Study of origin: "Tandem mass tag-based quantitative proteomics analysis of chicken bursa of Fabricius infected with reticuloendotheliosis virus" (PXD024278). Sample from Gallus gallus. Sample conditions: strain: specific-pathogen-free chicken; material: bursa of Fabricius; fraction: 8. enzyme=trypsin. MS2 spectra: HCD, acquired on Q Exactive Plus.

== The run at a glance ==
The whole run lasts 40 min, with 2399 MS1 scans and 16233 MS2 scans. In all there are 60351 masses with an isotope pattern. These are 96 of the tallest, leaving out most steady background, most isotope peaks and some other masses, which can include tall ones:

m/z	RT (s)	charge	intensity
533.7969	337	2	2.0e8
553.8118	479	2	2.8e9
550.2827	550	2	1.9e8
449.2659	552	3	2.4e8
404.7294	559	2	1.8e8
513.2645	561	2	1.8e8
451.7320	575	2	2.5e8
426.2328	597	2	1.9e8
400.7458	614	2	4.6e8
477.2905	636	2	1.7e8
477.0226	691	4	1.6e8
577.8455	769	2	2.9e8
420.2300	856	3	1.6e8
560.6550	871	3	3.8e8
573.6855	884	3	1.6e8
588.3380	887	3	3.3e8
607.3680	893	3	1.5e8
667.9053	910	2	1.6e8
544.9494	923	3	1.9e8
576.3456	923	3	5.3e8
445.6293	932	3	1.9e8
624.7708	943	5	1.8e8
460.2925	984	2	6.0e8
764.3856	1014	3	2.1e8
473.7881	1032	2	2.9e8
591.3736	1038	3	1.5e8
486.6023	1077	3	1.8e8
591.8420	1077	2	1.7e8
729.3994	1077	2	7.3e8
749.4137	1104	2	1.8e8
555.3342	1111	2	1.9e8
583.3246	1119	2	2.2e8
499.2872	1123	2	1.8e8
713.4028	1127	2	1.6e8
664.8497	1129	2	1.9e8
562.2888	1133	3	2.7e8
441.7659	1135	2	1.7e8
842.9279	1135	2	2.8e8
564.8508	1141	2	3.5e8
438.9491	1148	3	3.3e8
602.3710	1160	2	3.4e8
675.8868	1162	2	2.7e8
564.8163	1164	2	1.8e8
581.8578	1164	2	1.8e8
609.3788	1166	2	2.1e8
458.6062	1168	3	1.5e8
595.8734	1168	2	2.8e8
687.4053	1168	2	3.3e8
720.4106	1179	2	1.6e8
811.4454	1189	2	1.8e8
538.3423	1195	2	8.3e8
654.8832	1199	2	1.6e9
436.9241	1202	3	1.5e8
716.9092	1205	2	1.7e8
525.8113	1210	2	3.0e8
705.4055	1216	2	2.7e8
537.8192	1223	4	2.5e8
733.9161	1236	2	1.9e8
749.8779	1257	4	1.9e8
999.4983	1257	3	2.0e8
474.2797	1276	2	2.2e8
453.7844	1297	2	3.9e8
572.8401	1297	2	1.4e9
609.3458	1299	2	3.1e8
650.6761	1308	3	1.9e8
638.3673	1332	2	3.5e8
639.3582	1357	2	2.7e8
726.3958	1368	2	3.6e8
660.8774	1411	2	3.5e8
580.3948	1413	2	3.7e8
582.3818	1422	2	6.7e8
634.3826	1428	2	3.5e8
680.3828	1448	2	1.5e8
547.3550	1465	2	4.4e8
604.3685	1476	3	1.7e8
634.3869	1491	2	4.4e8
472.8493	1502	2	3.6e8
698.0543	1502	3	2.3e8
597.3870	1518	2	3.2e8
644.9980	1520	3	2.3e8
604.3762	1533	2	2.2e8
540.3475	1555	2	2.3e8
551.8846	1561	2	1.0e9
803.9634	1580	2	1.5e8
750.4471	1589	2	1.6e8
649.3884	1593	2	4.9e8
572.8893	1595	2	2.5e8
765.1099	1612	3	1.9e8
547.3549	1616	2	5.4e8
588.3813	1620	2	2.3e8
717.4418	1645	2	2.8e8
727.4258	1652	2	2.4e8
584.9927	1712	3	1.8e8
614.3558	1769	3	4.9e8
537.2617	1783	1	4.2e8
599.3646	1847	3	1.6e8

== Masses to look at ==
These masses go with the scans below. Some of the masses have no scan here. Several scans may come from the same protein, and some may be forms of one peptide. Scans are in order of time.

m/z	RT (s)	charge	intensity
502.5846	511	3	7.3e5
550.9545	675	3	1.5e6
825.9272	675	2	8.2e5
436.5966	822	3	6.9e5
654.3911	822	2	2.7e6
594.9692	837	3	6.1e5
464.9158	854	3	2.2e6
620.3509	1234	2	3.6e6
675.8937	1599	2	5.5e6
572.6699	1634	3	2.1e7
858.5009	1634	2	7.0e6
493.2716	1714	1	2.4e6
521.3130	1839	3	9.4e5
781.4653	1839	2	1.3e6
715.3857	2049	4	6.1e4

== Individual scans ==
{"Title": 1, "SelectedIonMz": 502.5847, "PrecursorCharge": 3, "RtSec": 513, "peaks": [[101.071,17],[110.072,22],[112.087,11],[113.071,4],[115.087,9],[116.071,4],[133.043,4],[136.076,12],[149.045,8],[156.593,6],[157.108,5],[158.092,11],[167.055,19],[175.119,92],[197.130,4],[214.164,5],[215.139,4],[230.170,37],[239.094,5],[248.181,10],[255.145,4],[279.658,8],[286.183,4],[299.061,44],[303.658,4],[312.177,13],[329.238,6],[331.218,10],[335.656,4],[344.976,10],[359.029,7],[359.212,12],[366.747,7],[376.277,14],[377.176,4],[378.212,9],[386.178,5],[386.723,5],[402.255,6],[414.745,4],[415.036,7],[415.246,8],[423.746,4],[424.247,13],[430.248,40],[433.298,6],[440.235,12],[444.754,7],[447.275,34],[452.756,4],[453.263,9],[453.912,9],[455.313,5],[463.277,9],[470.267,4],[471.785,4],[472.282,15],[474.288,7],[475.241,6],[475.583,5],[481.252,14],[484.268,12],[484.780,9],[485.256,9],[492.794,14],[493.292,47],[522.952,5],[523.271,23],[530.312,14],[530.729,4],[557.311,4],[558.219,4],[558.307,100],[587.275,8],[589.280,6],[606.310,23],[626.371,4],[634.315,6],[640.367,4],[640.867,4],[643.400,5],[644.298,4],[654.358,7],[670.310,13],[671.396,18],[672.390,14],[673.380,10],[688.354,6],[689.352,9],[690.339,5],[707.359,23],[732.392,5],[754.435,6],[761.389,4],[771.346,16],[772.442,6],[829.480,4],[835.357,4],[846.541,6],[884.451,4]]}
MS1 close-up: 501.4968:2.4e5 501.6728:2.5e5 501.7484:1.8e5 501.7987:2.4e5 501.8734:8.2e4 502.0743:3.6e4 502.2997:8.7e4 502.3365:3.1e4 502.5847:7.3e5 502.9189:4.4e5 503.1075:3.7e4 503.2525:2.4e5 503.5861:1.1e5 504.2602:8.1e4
Assigned peaks: 175.119 [y(1)], 312.177 [y(2)], 156.593 [y(2)^2+], 440.235 [y(3)], 587.275 [y(4)], 835.357 [y(6)], 359.212 [b(1)], 430.248 [b(2)], 558.307 [b(3)], 671.396 [b(4)], 772.442 [b(5)], 157.108 [y(1)-H2O], 158.092 [y(1)-NH3], 523.271 [y(4)-CH4SO], 670.310 [y(5)-CH4SO], 654.358 [b(4)-NH3], 754.435 [b(5)-H2O], 331.218 [a(1)], 402.255 [a(2)], 530.312 [a(3)], 643.400 [a(4)], 481.252 [parent-CH4SO^3+], 101.071 [Q immonium], 110.072 [H immonium], 112.087 [R-NH3 immonium], 230.170 [whole tag]
Top hit: (+229.16)-EAQITM(+15.99)M(+15.99)QHR
Estimated confidence: near certain

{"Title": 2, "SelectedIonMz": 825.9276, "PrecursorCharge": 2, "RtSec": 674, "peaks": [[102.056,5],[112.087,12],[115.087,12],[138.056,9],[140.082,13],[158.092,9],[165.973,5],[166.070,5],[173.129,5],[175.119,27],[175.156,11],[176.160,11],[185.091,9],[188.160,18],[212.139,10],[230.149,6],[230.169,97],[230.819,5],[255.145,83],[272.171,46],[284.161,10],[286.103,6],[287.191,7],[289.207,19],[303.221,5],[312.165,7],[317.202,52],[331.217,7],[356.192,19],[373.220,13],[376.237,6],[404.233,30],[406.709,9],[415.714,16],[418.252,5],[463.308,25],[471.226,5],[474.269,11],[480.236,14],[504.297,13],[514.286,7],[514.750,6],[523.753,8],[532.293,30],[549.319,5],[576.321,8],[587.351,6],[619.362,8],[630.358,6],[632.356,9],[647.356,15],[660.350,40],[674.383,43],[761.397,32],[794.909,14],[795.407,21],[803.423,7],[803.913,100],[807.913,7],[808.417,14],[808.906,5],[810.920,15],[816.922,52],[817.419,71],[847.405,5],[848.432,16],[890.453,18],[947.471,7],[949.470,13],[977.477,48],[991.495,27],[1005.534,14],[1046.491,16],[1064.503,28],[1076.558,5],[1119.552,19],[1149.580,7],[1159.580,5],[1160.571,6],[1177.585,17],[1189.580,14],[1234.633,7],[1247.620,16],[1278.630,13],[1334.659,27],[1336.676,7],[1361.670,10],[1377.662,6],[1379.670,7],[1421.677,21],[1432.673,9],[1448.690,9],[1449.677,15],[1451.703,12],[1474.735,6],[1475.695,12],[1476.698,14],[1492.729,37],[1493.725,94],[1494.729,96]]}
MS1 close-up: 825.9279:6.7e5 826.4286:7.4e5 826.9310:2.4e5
Assigned peaks: 175.119 [y(1)], 272.171 [y(2)], 373.220 [y(3)], 474.269 [y(4)], 587.351 [y(5)], 674.383 [y(6)], 803.423 [y(7)], 890.453 [y(8)], 991.495 [y(9)], 1119.552 [y(10)], 1247.620 [y(11)], 1334.659 [y(12)], 317.202 [b(1)], 404.233 [b(2)], 532.293 [b(3)], 660.350 [b(4)], 761.397 [b(5)], 848.432 [b(6)], 977.477 [b(7)], 1064.503 [b(8)], 1177.585 [b(9)], 1278.630 [b(10)], 1379.670 [b(11)], 158.092 [y(1)-NH3], 255.145 [y(2)-NH3], 356.192 [y(3)-NH3], 514.286 [b(3)-H2O], 1046.491 [b(8)-H2O], 1159.580 [b(9)-H2O], 1160.571 [b(9)-NH3], 1361.670 [b(11)-H2O], 289.207 [a(1)], 376.237 [a(2)], 504.297 [a(3)], 632.356 [a(4)], 949.470 [a(7)], 816.922 [parent-H2O^2+], 817.419 [parent-NH3^2+], 102.056 [E immonium], 112.087 [R-NH3 immonium], 230.169 [whole tag]
Top hit: (+229.16)-SSQQTSESLTTPR
Estimated confidence: near certain

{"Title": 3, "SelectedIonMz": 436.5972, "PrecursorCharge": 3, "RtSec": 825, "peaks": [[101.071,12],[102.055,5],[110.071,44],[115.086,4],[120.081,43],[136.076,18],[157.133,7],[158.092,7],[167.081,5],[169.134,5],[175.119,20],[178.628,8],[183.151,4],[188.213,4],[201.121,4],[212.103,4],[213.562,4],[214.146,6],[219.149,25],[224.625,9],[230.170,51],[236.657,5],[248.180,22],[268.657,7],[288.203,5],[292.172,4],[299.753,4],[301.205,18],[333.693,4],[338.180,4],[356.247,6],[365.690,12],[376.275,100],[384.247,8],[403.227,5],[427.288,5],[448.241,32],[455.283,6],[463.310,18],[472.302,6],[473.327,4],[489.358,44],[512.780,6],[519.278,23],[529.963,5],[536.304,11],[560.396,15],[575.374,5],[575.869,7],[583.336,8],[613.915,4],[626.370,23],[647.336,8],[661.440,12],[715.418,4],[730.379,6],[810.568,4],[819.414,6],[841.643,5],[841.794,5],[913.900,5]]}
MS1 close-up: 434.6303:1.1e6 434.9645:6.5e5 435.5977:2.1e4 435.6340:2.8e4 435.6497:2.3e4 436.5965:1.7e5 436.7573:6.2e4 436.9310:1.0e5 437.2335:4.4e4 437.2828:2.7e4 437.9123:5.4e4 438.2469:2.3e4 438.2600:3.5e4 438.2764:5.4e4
Assigned peaks: 376.275 [y(1)], 489.358 [y(2)], 560.396 [y(3)], 661.440 [y(4)], 301.205 [b(1)], 448.241 [b(2)], 519.278 [b(3)], 647.336 [b(4)], 819.414 [b(6)], 455.283 [b(3)-CH4SO], 583.336 [b(4)-CH4SO], 730.379 [b(5)-H2O], 101.071 [Q immonium], 230.170 [whole tag]
Top hit: (+229.16)-AM(+15.99)AQTAIK(+229.16)
Estimated confidence: near certain

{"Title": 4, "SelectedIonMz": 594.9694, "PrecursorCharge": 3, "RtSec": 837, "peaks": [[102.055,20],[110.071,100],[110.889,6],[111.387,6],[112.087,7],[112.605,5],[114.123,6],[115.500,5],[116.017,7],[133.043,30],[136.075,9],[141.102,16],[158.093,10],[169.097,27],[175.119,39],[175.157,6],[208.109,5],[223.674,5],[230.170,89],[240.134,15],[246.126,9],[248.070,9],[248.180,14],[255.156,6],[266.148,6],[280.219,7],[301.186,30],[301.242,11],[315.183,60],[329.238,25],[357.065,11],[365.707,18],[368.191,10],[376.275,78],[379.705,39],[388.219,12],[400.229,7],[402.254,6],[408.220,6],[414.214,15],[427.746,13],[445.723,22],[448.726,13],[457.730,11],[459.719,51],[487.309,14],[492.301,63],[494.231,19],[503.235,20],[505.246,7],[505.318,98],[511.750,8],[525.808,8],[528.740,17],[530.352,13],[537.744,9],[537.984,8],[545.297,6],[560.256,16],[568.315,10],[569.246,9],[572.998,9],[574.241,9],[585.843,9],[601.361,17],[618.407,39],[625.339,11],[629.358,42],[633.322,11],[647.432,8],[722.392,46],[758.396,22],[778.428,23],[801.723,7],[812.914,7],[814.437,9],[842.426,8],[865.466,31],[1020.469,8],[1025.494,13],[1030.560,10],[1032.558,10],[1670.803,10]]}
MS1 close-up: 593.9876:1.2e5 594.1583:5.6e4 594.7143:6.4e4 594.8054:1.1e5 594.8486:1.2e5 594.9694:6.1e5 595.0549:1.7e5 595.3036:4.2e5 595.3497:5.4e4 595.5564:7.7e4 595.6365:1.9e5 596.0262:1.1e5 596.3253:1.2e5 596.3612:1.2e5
Assigned peaks: 376.275 [y(1)], 505.318 [y(2)], 618.407 [y(3)], 778.428 [y(4)], 865.466 [y(5)], 1025.494 [y(6)], 329.238 [b(1)], 492.301 [b(2)], 629.358 [b(3)], 315.183 [b(3)^2+], 758.396 [b(4)], 379.705 [b(4)^2+], 459.719 [b(5)^2+], 503.235 [b(6)^2+], 487.309 [y(2)-H2O], 494.231 [b(6)-H2O^2+], 574.241 [b(7)-H2O^2+], 301.242 [a(1)], 601.361 [a(3)], 248.070 [internal C(+57.02)S], 102.055 [E immonium], 110.071 [H immonium], 133.043 [C(cam) immonium], 136.075 [Y immonium], 230.170 [whole tag]
Top hit: (+229.16)-VYHEC(+57.02)SC(+57.02)IEK(+229.16)
Estimated confidence: near certain

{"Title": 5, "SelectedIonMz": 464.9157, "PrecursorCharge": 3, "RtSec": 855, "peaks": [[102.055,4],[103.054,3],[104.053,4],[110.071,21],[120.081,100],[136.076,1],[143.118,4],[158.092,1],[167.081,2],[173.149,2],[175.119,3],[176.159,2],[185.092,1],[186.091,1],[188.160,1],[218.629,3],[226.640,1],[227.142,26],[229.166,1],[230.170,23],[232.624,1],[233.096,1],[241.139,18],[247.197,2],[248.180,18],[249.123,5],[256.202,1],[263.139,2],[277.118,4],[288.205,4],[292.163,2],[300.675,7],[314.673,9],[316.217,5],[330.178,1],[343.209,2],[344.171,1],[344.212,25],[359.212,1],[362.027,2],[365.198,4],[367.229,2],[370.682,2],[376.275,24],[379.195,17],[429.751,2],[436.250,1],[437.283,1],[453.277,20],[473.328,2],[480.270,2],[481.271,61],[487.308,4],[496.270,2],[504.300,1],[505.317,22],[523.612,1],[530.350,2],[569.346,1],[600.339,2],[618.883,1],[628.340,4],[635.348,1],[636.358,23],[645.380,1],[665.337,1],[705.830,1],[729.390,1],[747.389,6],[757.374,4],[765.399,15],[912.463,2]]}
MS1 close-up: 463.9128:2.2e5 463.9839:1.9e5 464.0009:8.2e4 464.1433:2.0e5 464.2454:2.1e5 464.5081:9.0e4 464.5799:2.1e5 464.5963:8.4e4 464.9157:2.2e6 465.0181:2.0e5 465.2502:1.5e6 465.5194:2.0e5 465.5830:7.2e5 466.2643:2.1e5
Assigned peaks: 376.275 [y(1)], 505.317 [y(2)], 636.358 [y(3)], 765.399 [y(4)], 912.463 [y(5)], 344.212 [b(1)], 481.271 [b(2)], 241.139 [b(2)^2+], 628.340 [b(3)], 314.673 [b(3)^2+], 379.195 [b(4)^2+], 487.308 [y(2)-H2O], 747.389 [y(4)-H2O], 232.624 [b(2)-NH3^2+], 370.682 [b(4)-NH3^2+], 316.217 [a(1)], 453.277 [a(2)], 600.339 [a(3)], 249.123 [internal FE-CO], 277.118 [internal FE], 102.055 [E immonium], 104.053 [M immonium], 110.071 [H immonium], 120.081 [F immonium], 230.170 [whole tag]
Top hit: (+229.16)-NHFEMEK(+229.16)
Estimated confidence: near certain

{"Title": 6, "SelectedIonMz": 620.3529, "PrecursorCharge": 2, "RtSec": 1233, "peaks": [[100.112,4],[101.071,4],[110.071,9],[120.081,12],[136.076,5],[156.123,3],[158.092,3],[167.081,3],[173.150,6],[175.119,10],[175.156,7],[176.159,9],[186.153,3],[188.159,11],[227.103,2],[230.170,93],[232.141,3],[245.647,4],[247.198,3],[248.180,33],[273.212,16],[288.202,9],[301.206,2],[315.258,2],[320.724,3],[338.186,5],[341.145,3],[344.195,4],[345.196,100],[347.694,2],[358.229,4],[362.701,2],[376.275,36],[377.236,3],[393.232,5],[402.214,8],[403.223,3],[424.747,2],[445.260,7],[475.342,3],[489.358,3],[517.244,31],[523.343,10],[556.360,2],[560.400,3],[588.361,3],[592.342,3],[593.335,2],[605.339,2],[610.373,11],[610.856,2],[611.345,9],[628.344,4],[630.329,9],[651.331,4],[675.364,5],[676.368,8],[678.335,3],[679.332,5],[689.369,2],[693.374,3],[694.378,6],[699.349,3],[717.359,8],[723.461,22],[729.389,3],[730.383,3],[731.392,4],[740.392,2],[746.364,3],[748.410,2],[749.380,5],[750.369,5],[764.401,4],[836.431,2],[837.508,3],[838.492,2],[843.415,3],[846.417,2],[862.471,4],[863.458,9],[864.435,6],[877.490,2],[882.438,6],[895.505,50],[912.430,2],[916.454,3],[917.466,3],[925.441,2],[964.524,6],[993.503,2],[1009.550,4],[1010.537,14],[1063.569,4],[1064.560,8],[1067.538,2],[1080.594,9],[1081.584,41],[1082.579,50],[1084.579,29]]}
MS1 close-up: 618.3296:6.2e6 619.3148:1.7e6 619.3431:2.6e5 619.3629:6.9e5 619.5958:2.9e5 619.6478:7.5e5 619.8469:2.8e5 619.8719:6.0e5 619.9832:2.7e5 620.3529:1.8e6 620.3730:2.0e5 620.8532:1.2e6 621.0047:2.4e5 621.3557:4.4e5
Assigned peaks: 376.275 [y(1)], 523.343 [y(2)], 610.373 [y(3)], 723.461 [y(4)], 838.492 [y(5)], 895.505 [y(6)], 345.196 [b(1)], 402.214 [b(2)], 517.244 [b(3)], 630.329 [b(4)], 717.359 [b(5)], 864.435 [b(6)], 877.490 [y(6)-H2O], 699.349 [b(5)-H2O], 846.417 [b(6)-H2O], 689.369 [a(5)], 836.431 [a(6)], 611.345 [parent-H2O^2+], 120.081 [F immonium], 230.170 [whole tag]
Top hit: (+229.16)-N(+0.98)GDLSFK(+229.16)
Estimated confidence: near certain

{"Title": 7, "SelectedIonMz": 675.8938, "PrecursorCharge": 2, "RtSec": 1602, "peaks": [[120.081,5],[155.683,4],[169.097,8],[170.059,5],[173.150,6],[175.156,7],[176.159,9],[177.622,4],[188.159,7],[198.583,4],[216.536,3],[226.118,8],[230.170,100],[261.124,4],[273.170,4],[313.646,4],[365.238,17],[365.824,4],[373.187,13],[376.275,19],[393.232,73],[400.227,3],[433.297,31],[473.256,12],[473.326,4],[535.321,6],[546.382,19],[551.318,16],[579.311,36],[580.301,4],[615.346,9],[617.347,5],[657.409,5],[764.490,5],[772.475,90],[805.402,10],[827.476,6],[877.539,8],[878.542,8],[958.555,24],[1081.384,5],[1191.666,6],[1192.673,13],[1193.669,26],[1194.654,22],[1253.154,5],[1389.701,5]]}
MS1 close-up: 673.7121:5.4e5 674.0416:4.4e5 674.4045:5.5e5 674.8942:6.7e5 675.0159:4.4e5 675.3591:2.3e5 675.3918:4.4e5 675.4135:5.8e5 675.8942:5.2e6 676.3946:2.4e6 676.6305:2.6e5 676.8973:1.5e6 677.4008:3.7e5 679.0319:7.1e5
Assigned peaks: 376.275 [y(1)], 433.297 [y(2)], 546.382 [y(3)], 772.475 [y(5)], 958.555 [y(6)], 393.232 [b(1)], 579.311 [b(2)], 805.402 [b(4)], 657.409 [y(4)-H2O], 365.238 [a(1)], 551.318 [a(2)], 230.170 [whole tag]
Top hit: (+229.16)-YWPEIGK(+229.16)
Estimated confidence: likely

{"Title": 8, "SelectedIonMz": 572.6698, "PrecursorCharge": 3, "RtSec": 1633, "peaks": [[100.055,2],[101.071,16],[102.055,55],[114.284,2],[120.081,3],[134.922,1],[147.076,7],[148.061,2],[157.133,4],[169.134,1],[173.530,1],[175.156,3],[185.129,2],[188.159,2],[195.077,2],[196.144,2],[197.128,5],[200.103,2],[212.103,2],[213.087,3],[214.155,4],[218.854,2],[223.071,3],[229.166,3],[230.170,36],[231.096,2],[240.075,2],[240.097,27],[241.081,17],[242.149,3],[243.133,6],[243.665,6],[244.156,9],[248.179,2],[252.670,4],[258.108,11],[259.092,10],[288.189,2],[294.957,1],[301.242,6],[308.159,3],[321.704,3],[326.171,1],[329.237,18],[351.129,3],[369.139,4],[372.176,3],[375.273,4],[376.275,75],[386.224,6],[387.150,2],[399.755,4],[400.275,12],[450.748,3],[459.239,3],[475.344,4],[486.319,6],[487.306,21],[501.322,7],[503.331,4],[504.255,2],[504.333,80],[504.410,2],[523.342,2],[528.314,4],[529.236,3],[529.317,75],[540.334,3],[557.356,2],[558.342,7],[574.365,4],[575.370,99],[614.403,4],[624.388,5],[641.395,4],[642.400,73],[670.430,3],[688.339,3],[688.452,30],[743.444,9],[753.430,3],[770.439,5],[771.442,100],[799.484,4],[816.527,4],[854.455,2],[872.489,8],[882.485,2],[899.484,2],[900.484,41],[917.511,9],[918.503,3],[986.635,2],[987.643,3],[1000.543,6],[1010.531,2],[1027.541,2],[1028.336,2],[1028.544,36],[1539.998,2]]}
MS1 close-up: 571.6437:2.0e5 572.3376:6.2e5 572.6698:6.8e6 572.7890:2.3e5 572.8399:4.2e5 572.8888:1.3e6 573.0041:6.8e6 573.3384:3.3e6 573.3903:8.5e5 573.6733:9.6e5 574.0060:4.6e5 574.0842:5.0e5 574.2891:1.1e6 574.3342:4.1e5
Assigned peaks: 376.275 [y(1)], 504.333 [y(2)], 252.670 [y(2)^2+], 575.370 [y(3)], 288.189 [y(3)^2+], 688.452 [y(4)], 329.237 [b(1)], 400.275 [b(2)], 529.317 [b(3)], 642.400 [b(4)], 771.442 [b(5)], 900.484 [b(6)], 1028.544 [b(7)], 486.319 [y(2)-H2O], 487.306 [y(2)-NH3], 244.156 [y(2)-NH3^2+], 557.356 [y(3)-H2O], 558.342 [y(3)-NH3], 799.484 [y(5)-NH3], 624.388 [b(4)-H2O], 753.430 [b(5)-H2O], 1010.531 [b(7)-H2O], 301.242 [a(1)], 501.322 [a(3)], 614.403 [a(4)], 743.444 [a(5)], 872.489 [a(6)], 1000.543 [a(7)], 157.133 [internal LA-CO], 185.129 [internal LA], 200.103 [internal AQ], 214.155 [internal QL-CO], 231.096 [internal EE-CO], 240.097 [internal EQ-H2O], 241.081 [internal EE-H2O], 242.149 [internal QL], 243.133 [internal EL], 258.108 [internal EQ], 259.092 [internal EE], 369.139 [internal EEQ-H2O], 372.176 [internal ELE], 387.150 [internal EEQ], 101.071 [Q immonium], 102.055 [E immonium], 230.170 [whole tag]
Top hit: (+229.16)-VAELEEQLAQK(+229.16)
Estimated confidence: near certain

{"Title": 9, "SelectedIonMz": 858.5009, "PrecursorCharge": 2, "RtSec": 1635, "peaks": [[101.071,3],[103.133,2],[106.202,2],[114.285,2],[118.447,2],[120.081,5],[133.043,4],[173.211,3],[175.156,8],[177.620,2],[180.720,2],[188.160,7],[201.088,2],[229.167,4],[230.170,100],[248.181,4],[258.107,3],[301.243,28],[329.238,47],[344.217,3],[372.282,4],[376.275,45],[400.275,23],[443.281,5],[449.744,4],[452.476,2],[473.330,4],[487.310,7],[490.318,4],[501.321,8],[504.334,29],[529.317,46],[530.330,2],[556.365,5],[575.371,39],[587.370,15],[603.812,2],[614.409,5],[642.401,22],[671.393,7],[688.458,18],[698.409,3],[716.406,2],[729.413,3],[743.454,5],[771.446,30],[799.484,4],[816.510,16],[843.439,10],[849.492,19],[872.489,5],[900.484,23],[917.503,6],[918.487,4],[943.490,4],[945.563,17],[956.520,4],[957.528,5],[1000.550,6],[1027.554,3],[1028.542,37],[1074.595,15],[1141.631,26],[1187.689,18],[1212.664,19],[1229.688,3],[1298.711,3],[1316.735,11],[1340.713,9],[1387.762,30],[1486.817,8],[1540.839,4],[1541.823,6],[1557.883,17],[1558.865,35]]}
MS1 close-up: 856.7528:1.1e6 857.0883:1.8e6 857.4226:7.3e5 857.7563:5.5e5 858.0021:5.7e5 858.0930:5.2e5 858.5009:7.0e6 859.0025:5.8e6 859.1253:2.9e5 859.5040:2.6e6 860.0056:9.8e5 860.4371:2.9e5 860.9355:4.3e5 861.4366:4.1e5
The same neutral mass as scan 8, in a different charge state and at about the same time. Shared peaks include that scan's b(4), b(5), b(6), b(7), y(1), y(2), y(3) and y(4).
Assigned peaks: 376.275 [y(1)], 504.334 [y(2)], 575.371 [y(3)], 688.458 [y(4)], 816.510 [y(5)], 945.563 [y(6)], 1074.595 [y(7)], 1187.689 [y(8)], 1316.735 [y(9)], 1387.762 [y(10)], 329.238 [b(1)], 400.275 [b(2)], 529.317 [b(3)], 642.401 [b(4)], 771.446 [b(5)], 900.484 [b(6)], 1028.542 [b(7)], 1141.631 [b(8)], 1212.664 [b(9)], 1340.713 [b(10)], 487.310 [y(2)-NH3], 799.484 [y(5)-NH3], 1298.711 [y(9)-H2O], 301.243 [a(1)], 372.282 [a(2)], 501.321 [a(3)], 614.409 [a(4)], 872.489 [a(6)], 1000.550 [a(7)], 849.492 [parent-H2O^2+], 201.088 [internal AE], 258.107 [internal EQ], 101.071 [Q immonium], 230.170 [whole tag]
Top hit: (+229.16)-VAELEEQLAQK(+229.16)
Estimated confidence: near certain

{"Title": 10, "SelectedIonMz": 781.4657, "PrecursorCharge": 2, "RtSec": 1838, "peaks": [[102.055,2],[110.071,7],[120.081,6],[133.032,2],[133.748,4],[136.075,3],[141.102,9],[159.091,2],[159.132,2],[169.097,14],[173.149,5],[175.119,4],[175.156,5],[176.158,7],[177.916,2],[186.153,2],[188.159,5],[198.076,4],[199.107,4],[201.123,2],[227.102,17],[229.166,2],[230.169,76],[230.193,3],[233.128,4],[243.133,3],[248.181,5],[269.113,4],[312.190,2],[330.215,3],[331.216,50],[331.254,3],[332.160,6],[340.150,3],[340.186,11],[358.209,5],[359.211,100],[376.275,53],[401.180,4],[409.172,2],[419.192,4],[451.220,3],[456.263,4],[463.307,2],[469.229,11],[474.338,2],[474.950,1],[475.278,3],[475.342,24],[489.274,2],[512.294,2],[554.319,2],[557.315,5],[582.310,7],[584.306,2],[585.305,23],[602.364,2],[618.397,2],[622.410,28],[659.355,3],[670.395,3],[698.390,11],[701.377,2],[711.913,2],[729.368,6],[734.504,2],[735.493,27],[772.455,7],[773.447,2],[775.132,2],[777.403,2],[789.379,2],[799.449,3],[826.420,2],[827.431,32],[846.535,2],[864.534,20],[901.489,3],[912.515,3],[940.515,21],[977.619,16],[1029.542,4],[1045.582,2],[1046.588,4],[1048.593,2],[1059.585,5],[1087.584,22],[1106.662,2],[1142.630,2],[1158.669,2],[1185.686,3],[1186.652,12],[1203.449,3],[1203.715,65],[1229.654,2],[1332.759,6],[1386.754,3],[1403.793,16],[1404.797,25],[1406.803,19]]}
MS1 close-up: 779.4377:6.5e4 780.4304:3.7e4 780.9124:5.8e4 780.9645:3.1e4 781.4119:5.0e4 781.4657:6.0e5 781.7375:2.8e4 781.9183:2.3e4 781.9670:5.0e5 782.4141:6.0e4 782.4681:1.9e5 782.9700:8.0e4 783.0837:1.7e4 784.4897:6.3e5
Assigned peaks: 376.275 [y(1)], 475.342 [y(2)], 622.410 [y(3)], 735.493 [y(4)], 864.534 [y(5)], 977.619 [y(6)], 1106.662 [y(7)], 1203.715 [y(8)], 602.364 [y(8)^2+], 359.211 [b(1)], 456.263 [b(2)], 585.305 [b(3)], 698.390 [b(4)], 827.431 [b(5)], 940.515 [b(6)], 1087.584 [b(7)], 1186.652 [b(8)], 331.216 [a(1)], 557.315 [a(3)], 670.395 [a(4)], 912.515 [a(6)], 1059.585 [a(7)], 772.455 [parent-H2O^2+], 199.107 [internal PE-CO], 227.102 [internal PE], 243.133 [internal EI], 340.186 [internal PEI], 469.229 [internal PEIE], 582.310 [internal PEIEL], 102.055 [E immonium], 120.081 [F immonium], 230.169 [whole tag]
Top hit: (+229.16)-EPEIELFVK(+229.16)
Estimated confidence: near certain

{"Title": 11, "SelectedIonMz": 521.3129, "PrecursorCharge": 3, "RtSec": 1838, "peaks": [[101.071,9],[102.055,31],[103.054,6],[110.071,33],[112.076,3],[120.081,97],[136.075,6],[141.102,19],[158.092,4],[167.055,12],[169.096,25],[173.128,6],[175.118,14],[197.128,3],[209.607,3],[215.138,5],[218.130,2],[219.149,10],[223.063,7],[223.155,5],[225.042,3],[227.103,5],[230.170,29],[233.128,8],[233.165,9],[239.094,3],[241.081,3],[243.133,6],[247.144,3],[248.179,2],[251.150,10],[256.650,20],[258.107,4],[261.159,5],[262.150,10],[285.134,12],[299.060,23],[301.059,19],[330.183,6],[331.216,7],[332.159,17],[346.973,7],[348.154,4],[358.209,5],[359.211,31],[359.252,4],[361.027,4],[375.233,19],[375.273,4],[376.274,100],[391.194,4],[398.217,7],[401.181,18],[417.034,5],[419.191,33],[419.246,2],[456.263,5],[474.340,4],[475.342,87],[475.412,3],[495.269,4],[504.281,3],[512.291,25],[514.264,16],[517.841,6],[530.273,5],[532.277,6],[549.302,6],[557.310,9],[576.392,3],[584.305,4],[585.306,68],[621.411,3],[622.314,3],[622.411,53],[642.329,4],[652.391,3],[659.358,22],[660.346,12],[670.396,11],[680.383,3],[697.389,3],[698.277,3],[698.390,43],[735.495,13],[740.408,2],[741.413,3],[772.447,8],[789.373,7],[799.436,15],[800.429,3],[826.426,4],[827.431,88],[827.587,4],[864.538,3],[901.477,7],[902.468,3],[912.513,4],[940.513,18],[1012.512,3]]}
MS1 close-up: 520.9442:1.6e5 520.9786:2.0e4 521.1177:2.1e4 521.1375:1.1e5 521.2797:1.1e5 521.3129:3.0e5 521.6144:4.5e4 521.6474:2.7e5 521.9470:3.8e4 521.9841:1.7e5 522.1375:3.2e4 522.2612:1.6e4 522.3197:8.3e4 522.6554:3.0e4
The same neutral mass as scan 10, in a different charge state and at about the same time. Recurring here: scan 10's b(4), b(5), b(6), y(1), y(2), y(3), y(4) and y(5).
Assigned peaks: 376.274 [y(1)], 475.342 [y(2)], 622.411 [y(3)], 735.495 [y(4)], 864.538 [y(5)], 359.211 [b(1)], 456.263 [b(2)], 585.306 [b(3)], 698.390 [b(4)], 827.431 [b(5)], 940.513 [b(6)], 359.252 [y(1)-NH3], 680.383 [b(4)-H2O], 331.216 [a(1)], 557.310 [a(3)], 670.396 [a(4)], 799.436 [a(5)], 215.138 [internal EI-CO], 219.149 [internal FV-CO], 227.103 [internal PE], 233.165 [internal LF-CO], 243.133 [internal EI], 247.144 [internal FV], 261.159 [internal LF], 102.055 [E immonium], 120.081 [F immonium], 230.170 [whole tag]
Top hit: (+229.16)-EPEIELFVK(+229.16)
Estimated confidence: near certain

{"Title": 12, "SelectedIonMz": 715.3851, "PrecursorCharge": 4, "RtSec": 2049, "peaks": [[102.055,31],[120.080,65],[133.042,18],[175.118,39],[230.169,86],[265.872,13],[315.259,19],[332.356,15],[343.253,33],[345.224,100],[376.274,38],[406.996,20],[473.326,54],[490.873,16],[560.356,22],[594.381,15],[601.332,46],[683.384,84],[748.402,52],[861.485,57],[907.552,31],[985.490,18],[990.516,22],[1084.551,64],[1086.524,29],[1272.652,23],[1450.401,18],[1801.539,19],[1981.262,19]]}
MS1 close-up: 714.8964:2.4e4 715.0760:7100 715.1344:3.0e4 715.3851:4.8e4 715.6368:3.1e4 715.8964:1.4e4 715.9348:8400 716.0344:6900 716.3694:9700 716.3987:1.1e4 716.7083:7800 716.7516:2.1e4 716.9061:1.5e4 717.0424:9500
Assigned peaks: 376.274 [y(1)], 473.326 [y(2)], 560.356 [y(3)], 907.552 [y(6)], 683.384 [y(10)^2+], 343.253 [b(1)], 601.332 [b(3)], 748.402 [b(4)], 861.485 [b(5)], 990.516 [b(6)], 315.259 [a(1)], 102.055 [E immonium], 120.080 [F immonium], 133.042 [C(cam) immonium], 230.169 [whole tag]
Top hit: (+229.16)-IEEFLEQTLC(+57.02)PPTYPHLSPK(+229.16) with an M+1 precursor
Estimated confidence: near certain

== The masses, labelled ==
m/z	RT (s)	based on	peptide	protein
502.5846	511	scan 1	(+229.16)-EAQITM(+15.99)M(+15.99)QHR	NUMA
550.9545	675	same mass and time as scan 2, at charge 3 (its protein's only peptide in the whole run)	(+229.16)-SSQQTSESLTTPR	DLGAP5 (rests on one peptide)
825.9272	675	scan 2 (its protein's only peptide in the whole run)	(+229.16)-SSQQTSESLTTPR	DLGAP5 (rests on one peptide)
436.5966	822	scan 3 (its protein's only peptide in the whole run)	(+229.16)-AM(+15.99)AQTAIK(+229.16)	CELF1 (rests on one peptide)
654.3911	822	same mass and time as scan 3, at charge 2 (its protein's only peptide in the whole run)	(+229.16)-AM(+15.99)AQTAIK(+229.16)	CELF1 (rests on one peptide)
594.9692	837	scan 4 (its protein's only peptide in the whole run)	(+229.16)-VYHEC(+57.02)SC(+57.02)IEK(+229.16)	SLCO4A1 (rests on one peptide)
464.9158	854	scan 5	(+229.16)-NHFEMEK(+229.16)	NUMA
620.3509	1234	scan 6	(+229.16)-N(+0.98)GDLSFK(+229.16)	NUMA
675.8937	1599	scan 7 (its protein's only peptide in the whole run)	(+229.16)-YWPEIGK(+229.16) (uncertain)	UHRF2, if the peptide is right (rests on one peptide)
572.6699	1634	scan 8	(+229.16)-VAELEEQLAQK(+229.16)	NUMA
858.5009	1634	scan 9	(+229.16)-VAELEEQLAQK(+229.16)	NUMA
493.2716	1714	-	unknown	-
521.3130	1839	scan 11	(+229.16)-EPEIELFVK(+229.16)	Chloride intracellular channel protein (Q5ZKI1)
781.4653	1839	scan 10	(+229.16)-EPEIELFVK(+229.16)	Chloride intracellular channel protein (Q5ZKI1)
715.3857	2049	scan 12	(+229.16)-IEEFLEQTLC(+57.02)PPTYPHLSPK(+229.16) with an M+1 precursor	Chloride intracellular channel protein (Q5ZKI1)

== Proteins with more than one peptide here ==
- Scans 1, 5, 6, 8 and 9: 4 peptides of Nuclear mitotic apparatus protein (NUMA, D8MIU8). These scans cover residues 248-257, 320-326, 455-461 and 1603-1613 of its 2141 residues.
- Scans 10, 11 and 12: 2 peptides of Chloride intracellular channel protein (RCJMB04_10k5, Q5ZKI1). These scans cover residues 8-16 and 83-102 of its 244 residues.